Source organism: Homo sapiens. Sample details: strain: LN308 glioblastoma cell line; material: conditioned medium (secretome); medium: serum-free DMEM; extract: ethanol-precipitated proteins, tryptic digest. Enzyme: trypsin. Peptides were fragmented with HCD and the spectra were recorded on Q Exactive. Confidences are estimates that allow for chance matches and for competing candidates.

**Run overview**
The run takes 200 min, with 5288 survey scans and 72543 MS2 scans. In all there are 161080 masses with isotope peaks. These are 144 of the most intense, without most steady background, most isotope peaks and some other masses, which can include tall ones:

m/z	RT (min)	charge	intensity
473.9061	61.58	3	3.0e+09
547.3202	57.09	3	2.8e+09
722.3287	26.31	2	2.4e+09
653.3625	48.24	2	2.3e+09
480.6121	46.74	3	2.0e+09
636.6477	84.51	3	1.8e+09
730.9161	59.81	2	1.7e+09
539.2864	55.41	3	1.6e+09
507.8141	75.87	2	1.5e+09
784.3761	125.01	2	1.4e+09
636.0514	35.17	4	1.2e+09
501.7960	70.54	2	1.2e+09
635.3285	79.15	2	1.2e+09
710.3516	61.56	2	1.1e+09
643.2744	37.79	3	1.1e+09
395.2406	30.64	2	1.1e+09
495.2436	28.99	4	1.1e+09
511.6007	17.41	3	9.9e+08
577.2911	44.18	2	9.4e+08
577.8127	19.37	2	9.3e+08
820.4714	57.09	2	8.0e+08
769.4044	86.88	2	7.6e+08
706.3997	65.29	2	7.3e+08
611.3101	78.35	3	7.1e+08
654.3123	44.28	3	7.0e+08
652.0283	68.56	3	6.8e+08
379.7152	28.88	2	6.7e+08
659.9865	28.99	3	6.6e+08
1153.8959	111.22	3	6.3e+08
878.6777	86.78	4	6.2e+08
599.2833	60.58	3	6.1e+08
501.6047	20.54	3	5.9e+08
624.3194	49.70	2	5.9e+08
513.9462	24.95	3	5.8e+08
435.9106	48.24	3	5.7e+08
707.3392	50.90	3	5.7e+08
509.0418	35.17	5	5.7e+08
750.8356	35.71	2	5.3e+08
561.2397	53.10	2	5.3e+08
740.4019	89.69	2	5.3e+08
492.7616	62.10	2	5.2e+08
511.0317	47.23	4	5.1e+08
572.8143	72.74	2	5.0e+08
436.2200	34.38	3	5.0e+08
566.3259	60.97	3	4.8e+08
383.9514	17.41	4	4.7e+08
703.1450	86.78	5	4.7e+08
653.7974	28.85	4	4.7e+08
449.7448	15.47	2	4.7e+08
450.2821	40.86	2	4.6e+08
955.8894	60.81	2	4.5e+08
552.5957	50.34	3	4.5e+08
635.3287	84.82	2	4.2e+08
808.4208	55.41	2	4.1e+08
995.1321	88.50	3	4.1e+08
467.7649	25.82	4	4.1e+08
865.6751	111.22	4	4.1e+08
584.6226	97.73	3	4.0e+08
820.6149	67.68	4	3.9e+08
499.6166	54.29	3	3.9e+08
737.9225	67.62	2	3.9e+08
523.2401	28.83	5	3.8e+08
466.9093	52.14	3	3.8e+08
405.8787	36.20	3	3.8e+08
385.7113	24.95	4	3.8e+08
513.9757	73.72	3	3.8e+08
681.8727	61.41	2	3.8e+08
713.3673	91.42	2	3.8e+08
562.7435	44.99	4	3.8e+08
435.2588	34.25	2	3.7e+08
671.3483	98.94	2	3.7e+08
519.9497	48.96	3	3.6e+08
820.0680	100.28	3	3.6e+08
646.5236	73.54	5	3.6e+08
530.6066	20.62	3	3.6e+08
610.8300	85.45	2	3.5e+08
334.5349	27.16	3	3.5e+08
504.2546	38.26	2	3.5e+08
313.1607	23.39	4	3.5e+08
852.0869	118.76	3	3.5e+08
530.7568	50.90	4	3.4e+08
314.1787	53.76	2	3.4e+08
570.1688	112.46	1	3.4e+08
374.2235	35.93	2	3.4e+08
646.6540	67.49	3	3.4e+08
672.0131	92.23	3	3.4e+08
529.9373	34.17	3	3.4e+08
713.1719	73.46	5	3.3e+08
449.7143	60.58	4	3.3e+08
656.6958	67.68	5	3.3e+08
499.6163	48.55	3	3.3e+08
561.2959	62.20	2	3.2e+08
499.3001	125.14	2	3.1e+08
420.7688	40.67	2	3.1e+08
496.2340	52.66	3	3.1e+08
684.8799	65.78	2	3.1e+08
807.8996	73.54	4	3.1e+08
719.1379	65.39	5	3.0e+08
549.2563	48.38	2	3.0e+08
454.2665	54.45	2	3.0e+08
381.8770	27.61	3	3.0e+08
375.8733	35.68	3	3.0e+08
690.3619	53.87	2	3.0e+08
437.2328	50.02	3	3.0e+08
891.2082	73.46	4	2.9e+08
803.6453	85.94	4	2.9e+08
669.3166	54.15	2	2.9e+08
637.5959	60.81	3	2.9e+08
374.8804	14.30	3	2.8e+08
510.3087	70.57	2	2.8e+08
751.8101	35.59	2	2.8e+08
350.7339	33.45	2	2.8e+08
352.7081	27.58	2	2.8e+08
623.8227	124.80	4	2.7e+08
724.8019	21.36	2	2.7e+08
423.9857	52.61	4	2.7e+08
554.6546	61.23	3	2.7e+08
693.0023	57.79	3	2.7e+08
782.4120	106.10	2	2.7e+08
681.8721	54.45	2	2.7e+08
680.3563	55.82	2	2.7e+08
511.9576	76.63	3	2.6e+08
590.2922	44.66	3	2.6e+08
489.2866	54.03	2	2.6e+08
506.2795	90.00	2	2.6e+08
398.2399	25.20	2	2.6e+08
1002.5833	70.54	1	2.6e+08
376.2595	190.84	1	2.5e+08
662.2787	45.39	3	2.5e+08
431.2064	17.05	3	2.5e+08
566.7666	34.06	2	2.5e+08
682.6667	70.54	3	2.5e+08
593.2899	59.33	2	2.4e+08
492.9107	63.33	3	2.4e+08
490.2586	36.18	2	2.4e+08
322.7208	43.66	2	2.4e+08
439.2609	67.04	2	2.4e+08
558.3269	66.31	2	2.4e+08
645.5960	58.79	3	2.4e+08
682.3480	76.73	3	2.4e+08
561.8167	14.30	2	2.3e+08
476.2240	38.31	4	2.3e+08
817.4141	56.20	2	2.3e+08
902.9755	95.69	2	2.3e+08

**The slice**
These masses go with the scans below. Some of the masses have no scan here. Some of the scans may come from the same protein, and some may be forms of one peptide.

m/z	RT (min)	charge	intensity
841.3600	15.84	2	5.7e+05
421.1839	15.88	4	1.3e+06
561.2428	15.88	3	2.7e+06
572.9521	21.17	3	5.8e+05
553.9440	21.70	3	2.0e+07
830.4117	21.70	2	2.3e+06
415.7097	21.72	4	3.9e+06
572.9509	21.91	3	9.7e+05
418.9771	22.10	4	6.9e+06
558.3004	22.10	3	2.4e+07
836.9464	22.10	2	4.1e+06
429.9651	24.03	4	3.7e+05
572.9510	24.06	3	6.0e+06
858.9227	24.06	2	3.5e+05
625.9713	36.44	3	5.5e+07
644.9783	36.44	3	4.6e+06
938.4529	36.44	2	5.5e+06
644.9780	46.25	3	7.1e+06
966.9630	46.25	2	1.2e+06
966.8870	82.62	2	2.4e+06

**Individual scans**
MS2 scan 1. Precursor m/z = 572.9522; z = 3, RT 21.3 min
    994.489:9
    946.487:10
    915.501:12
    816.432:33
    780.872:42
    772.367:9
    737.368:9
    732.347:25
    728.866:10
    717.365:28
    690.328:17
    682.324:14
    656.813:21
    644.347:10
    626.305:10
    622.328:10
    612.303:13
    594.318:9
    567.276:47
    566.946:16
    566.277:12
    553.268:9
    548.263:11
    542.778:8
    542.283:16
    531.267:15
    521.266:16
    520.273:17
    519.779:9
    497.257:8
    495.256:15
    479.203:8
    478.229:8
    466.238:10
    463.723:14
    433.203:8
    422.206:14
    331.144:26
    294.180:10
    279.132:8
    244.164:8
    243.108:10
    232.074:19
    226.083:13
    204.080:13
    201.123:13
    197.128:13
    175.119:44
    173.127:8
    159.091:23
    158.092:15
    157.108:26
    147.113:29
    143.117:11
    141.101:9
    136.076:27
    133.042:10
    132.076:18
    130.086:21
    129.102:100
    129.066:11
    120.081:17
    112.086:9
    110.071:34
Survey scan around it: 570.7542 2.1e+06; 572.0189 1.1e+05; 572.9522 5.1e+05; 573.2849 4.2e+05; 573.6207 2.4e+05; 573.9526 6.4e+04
Candidate peptides: {"NQQITHANNTVSNFK picked at isotope +1": "85%"}
Assigned peaks:
110.071  immonium H
120.081  immonium F
129.102  y1-H2O
130.086  y1-NH3
147.113  y1
226.083  b2-NH3
243.108  b2
294.180  y2
466.238  b4-H2O
478.229  y4-NH3
495.256  y4
566.277  y10^2+
566.946  parent-NH3^3+
567.276  b5-H2O
594.318  y5
728.866  y13-NH3^2+
737.368  y13^2+
994.489  y9

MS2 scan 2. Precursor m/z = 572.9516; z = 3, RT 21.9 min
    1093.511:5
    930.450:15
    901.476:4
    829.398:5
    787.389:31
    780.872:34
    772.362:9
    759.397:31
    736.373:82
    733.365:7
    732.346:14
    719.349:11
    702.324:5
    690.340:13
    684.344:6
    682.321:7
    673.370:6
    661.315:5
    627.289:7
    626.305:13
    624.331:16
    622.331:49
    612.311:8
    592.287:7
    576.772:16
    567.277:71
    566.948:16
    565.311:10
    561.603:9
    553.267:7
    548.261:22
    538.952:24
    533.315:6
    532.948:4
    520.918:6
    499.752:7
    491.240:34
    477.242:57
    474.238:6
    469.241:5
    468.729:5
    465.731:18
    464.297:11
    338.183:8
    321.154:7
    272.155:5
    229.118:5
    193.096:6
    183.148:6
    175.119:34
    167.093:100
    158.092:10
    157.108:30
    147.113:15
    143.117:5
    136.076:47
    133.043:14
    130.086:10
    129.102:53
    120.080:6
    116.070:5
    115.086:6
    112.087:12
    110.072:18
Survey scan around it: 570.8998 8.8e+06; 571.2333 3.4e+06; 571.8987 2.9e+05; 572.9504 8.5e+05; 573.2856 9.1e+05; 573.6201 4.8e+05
Candidate peptides: {"RPPLC[Carbamidomethyl]YH[Carbamidomethyl]NGVQYR": "90%"}
Assigned peaks:
110.072  immonium H
112.087  immonium R-NH3
133.043  immonium C(cam)
136.076  immonium Y
157.108  y1-H2O
158.092  y1-NH3
175.119  y1
321.154  y2-NH3
338.183  y2
464.297  b4
465.731  y7^2+
491.240  b7^2+
520.918  y12^3+
548.261  b8^2+
565.311  y4
566.948  parent-H2O^3+
567.277  parent-NH3^3+
576.772  b9^2+
622.331  y5
624.331  b5
626.305  b10^2+
690.340  b11^2+
719.349  y6-NH3
732.346  y11^2+
736.373  y6
759.397  a6
772.362  y12-NH3^2+
780.872  y12^2+
787.389  b6
930.450  y7
1093.511  y8

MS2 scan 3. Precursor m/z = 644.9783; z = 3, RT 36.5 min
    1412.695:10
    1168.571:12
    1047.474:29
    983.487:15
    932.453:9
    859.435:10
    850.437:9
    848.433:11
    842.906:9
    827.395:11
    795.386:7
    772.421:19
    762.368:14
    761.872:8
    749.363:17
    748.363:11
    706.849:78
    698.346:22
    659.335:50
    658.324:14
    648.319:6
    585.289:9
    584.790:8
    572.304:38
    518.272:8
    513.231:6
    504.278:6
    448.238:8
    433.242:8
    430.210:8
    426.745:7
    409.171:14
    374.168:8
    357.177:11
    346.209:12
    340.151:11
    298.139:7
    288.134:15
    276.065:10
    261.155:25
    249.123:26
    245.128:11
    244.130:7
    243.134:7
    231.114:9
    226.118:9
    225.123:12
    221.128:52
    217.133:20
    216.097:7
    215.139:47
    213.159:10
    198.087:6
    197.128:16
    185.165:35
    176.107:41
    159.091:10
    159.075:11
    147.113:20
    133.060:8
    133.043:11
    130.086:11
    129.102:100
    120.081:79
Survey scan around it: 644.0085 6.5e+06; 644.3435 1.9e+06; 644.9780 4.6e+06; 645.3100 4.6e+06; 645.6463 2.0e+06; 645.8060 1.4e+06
Candidate peptides: {"FTGSQPFGQGVEH[Carbamidomethyl]ATANK": "75%"}
Assigned peaks:
120.081  immonium F
129.102  y1-H2O
130.086  y1-NH3
147.113  y1
221.128  a2
231.114  b2-H2O
244.130  y2-NH3
249.123  b2
261.155  y2
288.134  b3-H2O
374.168  internal TGSQ
430.210  internal QPFG
433.242  y4
504.278  y5
584.790  y11^2+
585.289  y11^2+ M+1
658.324  y12^2+
706.849  y13^2+
761.872  y14-H2O^2+
762.368  y14-NH3^2+
827.395  y7
842.906  y16^2+
983.487  y9
1168.571  y11
1412.695  y13

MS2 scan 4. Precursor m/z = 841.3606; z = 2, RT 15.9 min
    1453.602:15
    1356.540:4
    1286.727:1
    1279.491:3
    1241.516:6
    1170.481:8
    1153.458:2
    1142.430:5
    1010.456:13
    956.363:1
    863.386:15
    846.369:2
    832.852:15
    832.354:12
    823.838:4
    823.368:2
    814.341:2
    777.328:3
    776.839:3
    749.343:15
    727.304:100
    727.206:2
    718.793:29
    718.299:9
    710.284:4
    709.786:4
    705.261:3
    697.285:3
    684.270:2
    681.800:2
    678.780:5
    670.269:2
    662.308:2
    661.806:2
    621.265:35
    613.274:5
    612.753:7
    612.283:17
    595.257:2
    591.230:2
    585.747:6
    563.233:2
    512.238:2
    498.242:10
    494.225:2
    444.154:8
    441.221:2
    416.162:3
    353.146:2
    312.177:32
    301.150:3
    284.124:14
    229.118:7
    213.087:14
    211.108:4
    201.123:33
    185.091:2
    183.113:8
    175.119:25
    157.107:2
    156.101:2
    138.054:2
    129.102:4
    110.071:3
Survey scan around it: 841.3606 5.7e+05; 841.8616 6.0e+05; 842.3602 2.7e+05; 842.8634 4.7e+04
Candidate peptides: {"EVPDAC[Carbamidomethyl]FNHNGEHR": "99%"}
Assigned peaks:
110.071  immonium H
157.107  y1-H2O
175.119  y1
185.091  internal PD-CO
201.123  a2
211.108  b2-H2O
213.087  internal PD
229.118  b2
284.124  internal PDA
312.177  y2
441.221  y3
444.154  internal PDAC[Carbamidomethyl]
494.225  b5-H2O
498.242  y4
512.238  b5
585.747  y9^2+
595.257  y5-NH3
612.283  y5
612.753  y10-NH3^2+
670.269  y11-NH3^2+
678.780  y11^2+
705.261  internal PDAC[Carbamidomethyl]FN
718.299  y12-H2O^2+
718.793  y12-NH3^2+
727.304  y12^2+
749.343  y6
776.839  y13^2+
832.354  parent-H2O^2+
832.852  parent-NH3^2+
863.386  y7
1010.456  y8
1153.458  y9-NH3
1170.481  y9
1356.540  y11
1453.602  y12

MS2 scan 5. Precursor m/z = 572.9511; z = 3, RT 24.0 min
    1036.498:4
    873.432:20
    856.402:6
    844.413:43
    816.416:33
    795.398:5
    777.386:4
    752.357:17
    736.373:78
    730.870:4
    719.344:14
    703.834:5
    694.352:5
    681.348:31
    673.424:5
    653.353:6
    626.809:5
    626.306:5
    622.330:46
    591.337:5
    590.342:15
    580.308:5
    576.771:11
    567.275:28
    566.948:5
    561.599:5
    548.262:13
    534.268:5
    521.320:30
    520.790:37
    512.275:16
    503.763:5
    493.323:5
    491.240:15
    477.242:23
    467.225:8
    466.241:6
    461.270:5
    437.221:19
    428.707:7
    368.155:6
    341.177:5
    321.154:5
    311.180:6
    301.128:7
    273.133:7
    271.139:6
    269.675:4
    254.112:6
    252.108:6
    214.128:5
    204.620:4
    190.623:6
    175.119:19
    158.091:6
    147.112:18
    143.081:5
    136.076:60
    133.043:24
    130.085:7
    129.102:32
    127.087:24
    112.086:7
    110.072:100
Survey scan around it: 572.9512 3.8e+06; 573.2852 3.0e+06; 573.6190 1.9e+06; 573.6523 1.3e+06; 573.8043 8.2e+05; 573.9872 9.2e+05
Same precursor as scan 2, but 2 min later. A modification may sit on another residue here, which would move the fragments between the two sites. Recurring here: scan 2's b7^2+, b8^2+, b9^2+, b10^2+, y1, y5 and y6.
Candidate peptides: {"[Carbamidomethyl]-RPPLC[Carbamidomethyl]YHNGVQYR": "85%"}
Assigned peaks:
110.072  immonium H
112.086  immonium R-NH3
133.043  immonium C(cam)
136.076  immonium Y
158.091  y1-NH3
175.119  y1
204.620  b3^2+
214.128  b1
252.108  internal HN
271.139  internal NGV
273.133  internal YH-CO
301.128  internal YH
311.180  b2
321.154  y2-NH3
341.177  b5^2+
428.707  y7-NH3^2+
437.221  y7^2+
466.241  y3
491.240  b7^2+
493.323  a4
521.320  b4
548.262  b8^2+
566.948  parent-H2O^3+
567.275  parent-NH3^3+
576.771  b9^2+
622.330  y5
626.306  b10^2+
626.809  b10^2+ M+1
653.353  a5
681.348  b5
703.834  y11^2+
719.344  y6-NH3
736.373  y6
752.357  y12^2+
816.416  a6
844.413  b6
856.402  y7-NH3
873.432  y7
1036.498  y8

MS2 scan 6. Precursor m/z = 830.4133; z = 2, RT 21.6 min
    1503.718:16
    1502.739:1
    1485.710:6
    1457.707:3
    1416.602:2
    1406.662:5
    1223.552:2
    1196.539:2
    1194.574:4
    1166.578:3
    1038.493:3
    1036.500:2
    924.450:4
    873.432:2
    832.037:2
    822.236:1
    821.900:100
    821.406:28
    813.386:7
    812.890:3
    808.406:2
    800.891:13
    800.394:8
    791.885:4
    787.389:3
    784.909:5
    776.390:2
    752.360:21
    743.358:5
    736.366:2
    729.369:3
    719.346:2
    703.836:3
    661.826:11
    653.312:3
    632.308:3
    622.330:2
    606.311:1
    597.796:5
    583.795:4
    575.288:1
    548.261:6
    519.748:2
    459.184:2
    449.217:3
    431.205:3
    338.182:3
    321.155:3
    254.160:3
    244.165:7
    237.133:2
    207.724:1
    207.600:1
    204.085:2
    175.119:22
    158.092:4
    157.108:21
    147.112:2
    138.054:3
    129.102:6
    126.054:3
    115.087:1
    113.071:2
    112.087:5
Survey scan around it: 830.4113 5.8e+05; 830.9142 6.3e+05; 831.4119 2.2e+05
Against scan 5, the neutral mass is about 57.02 Da lighter. Shared peaks include that scan's y1, y5, y6, y7, y8, y11^2+ and y12^2+. Moved by the same mass, divided by the ion's charge: scan 5's b2 to 254.160, b6 to 787.389, b8^2+ to 519.748, b9^2+ to 548.261, b10^2+ to 597.796.
Candidate peptides: {"RPPLC[Carbamidomethyl]YHNGVQYR": "99%"}
Assigned peaks:
112.087  immonium R-NH3
157.108  y1-H2O
158.092  y1-NH3
175.119  y1
237.133  b2-NH3
254.160  b2
321.155  y2-NH3
338.182  y2
449.217  y3-NH3
519.748  b8^2+
548.261  b9^2+
597.796  b10^2+
606.311  b5-H2O
622.330  y5
653.312  b11-NH3^2+
661.826  b11^2+
703.836  y11^2+
719.346  y6-NH3
736.366  y6
743.358  b12^2+
752.360  y12^2+
787.389  b6
821.406  parent-H2O^2+
821.900  parent-NH3^2+
873.432  y7
924.450  b7
1036.500  y8
1038.493  b8
1194.574  b10
1196.539  y9
1406.662  y11
1457.707  a12
1485.710  b12
1503.718  y12

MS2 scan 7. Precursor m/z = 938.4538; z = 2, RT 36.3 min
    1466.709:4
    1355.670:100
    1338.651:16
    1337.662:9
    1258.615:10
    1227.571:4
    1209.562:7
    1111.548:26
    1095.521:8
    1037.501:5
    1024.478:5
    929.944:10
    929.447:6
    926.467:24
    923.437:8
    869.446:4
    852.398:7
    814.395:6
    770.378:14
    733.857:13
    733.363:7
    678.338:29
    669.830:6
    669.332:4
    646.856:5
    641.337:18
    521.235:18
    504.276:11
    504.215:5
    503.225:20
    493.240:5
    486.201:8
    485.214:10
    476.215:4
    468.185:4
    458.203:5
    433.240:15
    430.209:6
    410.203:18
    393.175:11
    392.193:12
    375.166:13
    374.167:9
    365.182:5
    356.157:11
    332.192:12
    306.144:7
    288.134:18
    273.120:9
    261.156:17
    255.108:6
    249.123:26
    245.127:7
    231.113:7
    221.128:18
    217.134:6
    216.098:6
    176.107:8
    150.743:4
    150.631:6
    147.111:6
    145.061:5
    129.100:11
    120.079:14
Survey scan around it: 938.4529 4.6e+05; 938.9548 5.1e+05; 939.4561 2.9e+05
Candidate peptides: {"FTGSQPFGQGVEHATANK": "99%"}
Assigned peaks:
120.079  immonium F
145.061  internal GS
147.111  y1
216.098  internal SQ
217.134  internal PF-CO
221.128  a2
231.113  b2-H2O
245.127  internal PF
249.123  b2
255.108  internal GSQ-H2O
261.156  y2
273.120  internal GSQ
288.134  b3-H2O
306.144  b3
332.192  y3
365.182  a4
374.167  internal TGSQ
375.166  b4-H2O
393.175  b4
430.209  internal QPFG
433.240  y4
493.240  a5
503.225  b5-H2O
504.276  y5
521.235  b5
641.337  y6
669.332  y13-H2O^2+
669.830  y13-NH3^2+
678.338  y13^2+
733.363  y14-H2O^2+
733.857  y14-NH3^2+
770.378  y7
814.395  y16^2+
869.446  y8
926.467  y9
929.447  parent-H2O^2+
929.944  parent-NH3^2+
1037.501  y10-NH3
1111.548  y11
1258.615  y12
1337.662  y13-H2O
1338.651  y13-NH3
1355.670  y13
1466.709  y14-NH3

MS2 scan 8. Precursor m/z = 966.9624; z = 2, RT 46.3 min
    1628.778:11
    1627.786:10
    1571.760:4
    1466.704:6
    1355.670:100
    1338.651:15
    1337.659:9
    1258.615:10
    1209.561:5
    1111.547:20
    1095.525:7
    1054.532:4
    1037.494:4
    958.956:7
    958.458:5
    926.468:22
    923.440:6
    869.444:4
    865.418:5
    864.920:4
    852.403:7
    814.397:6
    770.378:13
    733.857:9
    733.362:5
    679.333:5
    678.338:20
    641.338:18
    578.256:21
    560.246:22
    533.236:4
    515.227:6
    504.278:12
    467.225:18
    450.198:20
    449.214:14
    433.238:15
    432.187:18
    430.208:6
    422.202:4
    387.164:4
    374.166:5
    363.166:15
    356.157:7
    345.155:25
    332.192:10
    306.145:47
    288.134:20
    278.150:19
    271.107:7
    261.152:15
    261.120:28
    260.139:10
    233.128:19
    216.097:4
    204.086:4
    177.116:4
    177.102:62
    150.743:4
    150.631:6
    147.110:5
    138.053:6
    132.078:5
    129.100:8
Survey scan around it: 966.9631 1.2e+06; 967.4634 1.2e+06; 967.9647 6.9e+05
Compared with scan 7, the neutral mass is about 57.02 Da heavier. Recurring here: that scan's y7, y8, y9, y11, y12, y13, y13^2+ and y16^2+. Shifted by that mass: scan 7's b2 to 306.145, b3 to 363.166, b4 to 450.198, b5 to 578.256.
Candidate peptides: {"[Carbamidomethyl]-FTGSQPFGQGVEHATANK": "85%"}
Assigned peaks:
147.110  y1
177.102  a1
216.097  internal SQ
261.152  y2
278.150  a2
288.134  b2-H2O
306.145  b2
332.192  y3
345.155  b3-H2O
363.166  b3
374.166  internal TGSQ
422.202  a4
430.208  internal QPFG
432.187  b4-H2O
433.238  y4
450.198  b4
504.278  y5
560.246  b5-H2O
578.256  b5
641.338  y6
678.338  y13^2+
733.362  y14-H2O^2+
733.857  y14-NH3^2+
770.378  y7
814.397  y16^2+
864.920  y17^2+
865.418  y17^2+ M+1
869.444  y8
926.468  y9
958.458  parent-NH3^2+
958.956  parent-NH3^2+ M+1
1037.494  y10-NH3
1054.532  y10
1111.547  y11
1258.615  y12
1337.659  y13-H2O
1338.651  y13-NH3
1355.670  y13
1466.704  y14-NH3
1627.786  y16
1628.778  y16 M+1

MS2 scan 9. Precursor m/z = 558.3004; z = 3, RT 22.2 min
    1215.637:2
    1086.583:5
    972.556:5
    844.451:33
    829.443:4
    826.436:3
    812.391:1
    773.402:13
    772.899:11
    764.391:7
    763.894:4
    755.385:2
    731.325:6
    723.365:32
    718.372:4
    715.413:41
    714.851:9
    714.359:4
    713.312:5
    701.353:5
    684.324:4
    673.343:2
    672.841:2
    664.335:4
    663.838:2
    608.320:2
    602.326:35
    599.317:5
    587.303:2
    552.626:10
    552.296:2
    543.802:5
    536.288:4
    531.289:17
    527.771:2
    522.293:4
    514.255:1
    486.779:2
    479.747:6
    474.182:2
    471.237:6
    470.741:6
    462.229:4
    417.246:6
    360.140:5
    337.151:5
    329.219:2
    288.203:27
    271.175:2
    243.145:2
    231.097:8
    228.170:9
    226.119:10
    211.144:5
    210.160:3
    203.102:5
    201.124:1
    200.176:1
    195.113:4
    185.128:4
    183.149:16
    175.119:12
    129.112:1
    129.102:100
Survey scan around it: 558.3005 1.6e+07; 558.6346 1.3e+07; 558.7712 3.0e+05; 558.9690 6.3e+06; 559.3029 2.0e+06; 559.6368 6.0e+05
Candidate peptides: {"KVTEENKELANELR": "99%"}
Assigned peaks:
129.112  immonium R
175.119  y1
185.128  internal LA
200.176  a2
201.124  internal VT
203.102  internal TE-CO
210.160  b2-H2O
211.144  b2-NH3
228.170  b2
231.097  internal TE
243.145  internal NK
271.175  y2-NH3
288.203  y2
329.219  b3
360.140  internal TEE
417.246  y3
470.741  b8-H2O^2+
471.237  b8-NH3^2+
474.182  internal TEEN
479.747  b8^2+
486.779  y8^2+
514.255  y4-NH3
527.771  b9-NH3^2+
531.289  y4
536.288  b9^2+
543.802  y9^2+
552.296  parent-H2O^3+
552.626  parent-NH3^3+
587.303  b5
599.317  y10-H2O^2+
602.326  y5
608.320  y10^2+
663.838  y11-H2O^2+
664.335  y11-NH3^2+
672.841  y11^2+
673.343  y11^2+ M+1
684.324  b6-NH3
701.353  b6
714.359  y12-H2O^2+
714.851  y12-NH3^2+
715.413  y6
723.365  y12^2+
763.894  y13-H2O^2+
764.391  y13-NH3^2+
772.899  y13^2+
773.402  y13^2+ M+1
826.436  y7-H2O
829.443  b7
844.451  y7
972.556  y8
1086.583  y9
1215.637  y10

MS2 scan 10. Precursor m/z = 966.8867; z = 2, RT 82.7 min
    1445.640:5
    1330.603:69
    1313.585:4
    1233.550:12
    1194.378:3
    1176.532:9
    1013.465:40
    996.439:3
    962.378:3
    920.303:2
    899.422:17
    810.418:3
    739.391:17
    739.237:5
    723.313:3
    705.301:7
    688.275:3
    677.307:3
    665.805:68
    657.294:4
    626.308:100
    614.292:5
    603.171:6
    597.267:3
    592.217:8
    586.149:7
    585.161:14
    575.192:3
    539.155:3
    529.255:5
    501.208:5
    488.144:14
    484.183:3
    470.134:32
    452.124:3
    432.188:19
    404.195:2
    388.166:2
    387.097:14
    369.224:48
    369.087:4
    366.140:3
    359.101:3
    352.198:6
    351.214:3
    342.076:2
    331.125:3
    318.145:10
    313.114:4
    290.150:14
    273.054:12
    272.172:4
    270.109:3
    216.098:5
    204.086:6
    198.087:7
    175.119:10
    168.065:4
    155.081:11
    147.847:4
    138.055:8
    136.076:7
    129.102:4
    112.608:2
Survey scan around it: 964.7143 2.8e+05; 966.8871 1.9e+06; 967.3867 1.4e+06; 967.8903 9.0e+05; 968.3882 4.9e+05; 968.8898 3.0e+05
Candidate peptides: {"C[Pyro-carbamidomethyl]ENTDPGYNC[Carbamidomethyl]LPC[Carbamidomethyl]PPR": "75%"}
Assigned peaks:
136.076  immonium Y
155.081  internal PG
175.119  y1
198.087  internal NT-H2O
216.098  internal NT
270.109  internal DPG
272.172  y2
273.054  b2
313.114  internal NTD-H2O
318.145  internal PGY
331.125  internal NTD
351.214  y3-H2O
352.198  y3-NH3
359.101  a3
369.087  b3-H2O
369.224  y3
387.097  b3
388.166  internal NC[Carbamidomethyl]L
432.188  internal PGYN
470.134  b4-H2O
488.144  b4
529.255  y4
585.161  b5-H2O
586.149  b5-NH3
592.217  internal PGYNC[Carbamidomethyl]
603.171  b5
626.308  y5
657.294  y11-NH3^2+
665.805  y11^2+
705.301  internal PGYNC[Carbamidomethyl]L
723.313  y12^2+
739.237  b7-H2O
739.391  y6
899.422  y7
920.303  b8
996.439  y8-NH3
1013.465  y8
1176.532  y9
1194.378  b10
1233.550  y10
1313.585  y11-NH3
1330.603  y11
1445.640  y12

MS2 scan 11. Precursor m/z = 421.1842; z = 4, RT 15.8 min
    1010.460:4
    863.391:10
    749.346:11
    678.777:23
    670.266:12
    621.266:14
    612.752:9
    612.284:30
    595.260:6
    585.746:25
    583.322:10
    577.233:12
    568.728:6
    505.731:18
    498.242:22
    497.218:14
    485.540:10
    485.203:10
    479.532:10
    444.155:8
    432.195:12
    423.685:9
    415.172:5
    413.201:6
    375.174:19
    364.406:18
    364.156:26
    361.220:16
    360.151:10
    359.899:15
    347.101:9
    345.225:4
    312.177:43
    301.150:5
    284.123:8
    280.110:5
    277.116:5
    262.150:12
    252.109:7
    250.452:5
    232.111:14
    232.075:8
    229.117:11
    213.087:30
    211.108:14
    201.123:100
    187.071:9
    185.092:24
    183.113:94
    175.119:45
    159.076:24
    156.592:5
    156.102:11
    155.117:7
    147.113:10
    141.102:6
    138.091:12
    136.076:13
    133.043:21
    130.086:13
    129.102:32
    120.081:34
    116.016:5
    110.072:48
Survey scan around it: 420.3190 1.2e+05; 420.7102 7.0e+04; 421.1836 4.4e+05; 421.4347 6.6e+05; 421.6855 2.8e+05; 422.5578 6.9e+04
The same neutral mass as scan 4, in a different charge state and at about the same time. The peaks in common include scan 4's y2, y4, y5, y6, y7, y8, y9^2+ and y11^2+.
Candidate peptides: {"EVPDAC[Carbamidomethyl]FNHNGEHR": "99%"}
Assigned peaks:
110.072  immonium H
120.081  immonium F
133.043  immonium C(cam)
156.592  y2^2+
159.076  internal DA-CO
175.119  y1
185.092  internal PD-CO
187.071  internal DA
201.123  a2
211.108  b2-H2O
213.087  internal PD
229.117  b2
232.075  internal AC[Carbamidomethyl]
250.452  y6^3+
252.109  internal NH
284.123  internal PDA
312.177  y2
347.101  internal DAC[Carbamidomethyl]
364.156  y12^4+
364.406  y12^4+ M+1
375.174  y6^2+
423.685  y7-NH3^2+
432.195  y7^2+
444.155  internal PDAC[Carbamidomethyl]
485.203  y12^3+
485.540  y12^3+ M+1
497.218  y8-NH3^2+
498.242  y4
505.731  y8^2+
577.233  y9-NH3^2+
585.746  y9^2+
595.260  y5-NH3
612.284  y5
670.266  y11-NH3^2+
678.777  y11^2+
749.346  y6
863.391  y7
1010.460  y8

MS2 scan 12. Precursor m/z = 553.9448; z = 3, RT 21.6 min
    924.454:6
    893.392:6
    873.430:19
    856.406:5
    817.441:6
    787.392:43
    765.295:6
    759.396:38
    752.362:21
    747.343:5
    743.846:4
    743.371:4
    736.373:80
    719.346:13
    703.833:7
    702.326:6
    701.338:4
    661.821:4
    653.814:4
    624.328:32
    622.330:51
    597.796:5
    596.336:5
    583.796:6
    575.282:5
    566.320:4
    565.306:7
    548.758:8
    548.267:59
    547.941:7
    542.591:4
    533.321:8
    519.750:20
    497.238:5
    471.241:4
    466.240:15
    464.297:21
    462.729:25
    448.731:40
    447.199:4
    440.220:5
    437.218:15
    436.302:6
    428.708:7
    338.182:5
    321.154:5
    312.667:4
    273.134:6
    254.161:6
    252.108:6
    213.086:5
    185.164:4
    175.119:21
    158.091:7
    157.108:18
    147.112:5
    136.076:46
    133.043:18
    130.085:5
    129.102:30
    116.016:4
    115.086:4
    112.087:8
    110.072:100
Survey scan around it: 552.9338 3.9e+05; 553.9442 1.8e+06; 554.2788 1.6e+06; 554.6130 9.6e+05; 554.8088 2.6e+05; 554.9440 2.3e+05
The same neutral mass as scan 6, in a different charge state and at about the same time. The peaks in common include that scan's b11^2+, y1, y2, y5, y6, y7, y11^2+ and y12^2+.
Candidate peptides: {"RPPLC[Carbamidomethyl]YHNGVQYR": "99%"}
Assigned peaks:
110.072  immonium H
112.087  immonium R-NH3
133.043  immonium C(cam)
136.076  immonium Y
157.108  y1-H2O
158.091  y1-NH3
175.119  y1
252.108  internal HN
254.161  b2
312.667  b5^2+
321.154  y2-NH3
338.182  y2
428.708  y7-NH3^2+
436.302  a4
437.218  y7^2+
462.729  b7^2+
464.297  b4
466.240  y3
519.750  b8^2+
547.941  parent-H2O^3+
548.267  b9^2+
565.306  y4
596.336  a5
597.796  b10^2+
622.330  y5
624.328  b5
661.821  b11^2+
703.833  y11^2+
719.346  y6-NH3
736.373  y6
743.846  y12-NH3^2+
752.362  y12^2+
759.396  a6
787.392  b6
856.406  y7-NH3
873.430  y7
924.454  b7

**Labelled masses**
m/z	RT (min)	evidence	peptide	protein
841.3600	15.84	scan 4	EVPDAC[Carbamidomethyl]FNHNGEHR	THBS1
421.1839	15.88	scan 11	EVPDAC[Carbamidomethyl]FNHNGEHR	THBS1
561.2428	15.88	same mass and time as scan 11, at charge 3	EVPDAC[Carbamidomethyl]FNHNGEHR	THBS1
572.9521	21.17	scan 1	NQQITHANNTVSNFK picked at isotope +1	-
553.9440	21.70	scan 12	RPPLC[Carbamidomethyl]YHNGVQYR	THBS1
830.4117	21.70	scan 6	RPPLC[Carbamidomethyl]YHNGVQYR	THBS1
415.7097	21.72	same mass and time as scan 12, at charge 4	RPPLC[Carbamidomethyl]YHNGVQYR	THBS1
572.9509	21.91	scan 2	RPPLC[Carbamidomethyl]YH[Carbamidomethyl]NGVQYR	THBS1
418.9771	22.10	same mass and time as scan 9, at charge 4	KVTEENKELANELR	THBS1
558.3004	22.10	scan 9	KVTEENKELANELR	THBS1
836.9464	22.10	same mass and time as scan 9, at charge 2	KVTEENKELANELR	THBS1
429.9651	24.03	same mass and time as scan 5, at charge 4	[Carbamidomethyl]-RPPLC[Carbamidomethyl]YHNGVQYR	THBS1
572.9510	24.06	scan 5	[Carbamidomethyl]-RPPLC[Carbamidomethyl]YHNGVQYR	THBS1
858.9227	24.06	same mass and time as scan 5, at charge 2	[Carbamidomethyl]-RPPLC[Carbamidomethyl]YHNGVQYR	THBS1
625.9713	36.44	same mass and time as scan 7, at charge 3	FTGSQPFGQGVEHATANK	THBS1
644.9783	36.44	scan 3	FTGSQPFGQGVEH[Carbamidomethyl]ATANK (uncertain)	THBS1, if the peptide is right
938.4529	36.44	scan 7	FTGSQPFGQGVEHATANK	THBS1
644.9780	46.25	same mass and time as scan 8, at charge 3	[Carbamidomethyl]-FTGSQPFGQGVEHATANK	THBS1
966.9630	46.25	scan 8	[Carbamidomethyl]-FTGSQPFGQGVEHATANK	THBS1
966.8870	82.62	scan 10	C[Pyro-carbamidomethyl]ENTDPGYNC[Carbamidomethyl]LPC[Carbamidomethyl]PPR (uncertain)	THBS1, if the peptide is right

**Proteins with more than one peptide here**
- Scans 2, 4, 5, 6, 7, 8, 9, 11 and 12: 4 peptides of Thrombospondin-1 (THBS1, P07996). These scans cover residues 300-326, 594-607 and 624-641 of its 1170 residues. Scans 3 and 10 may belong here too.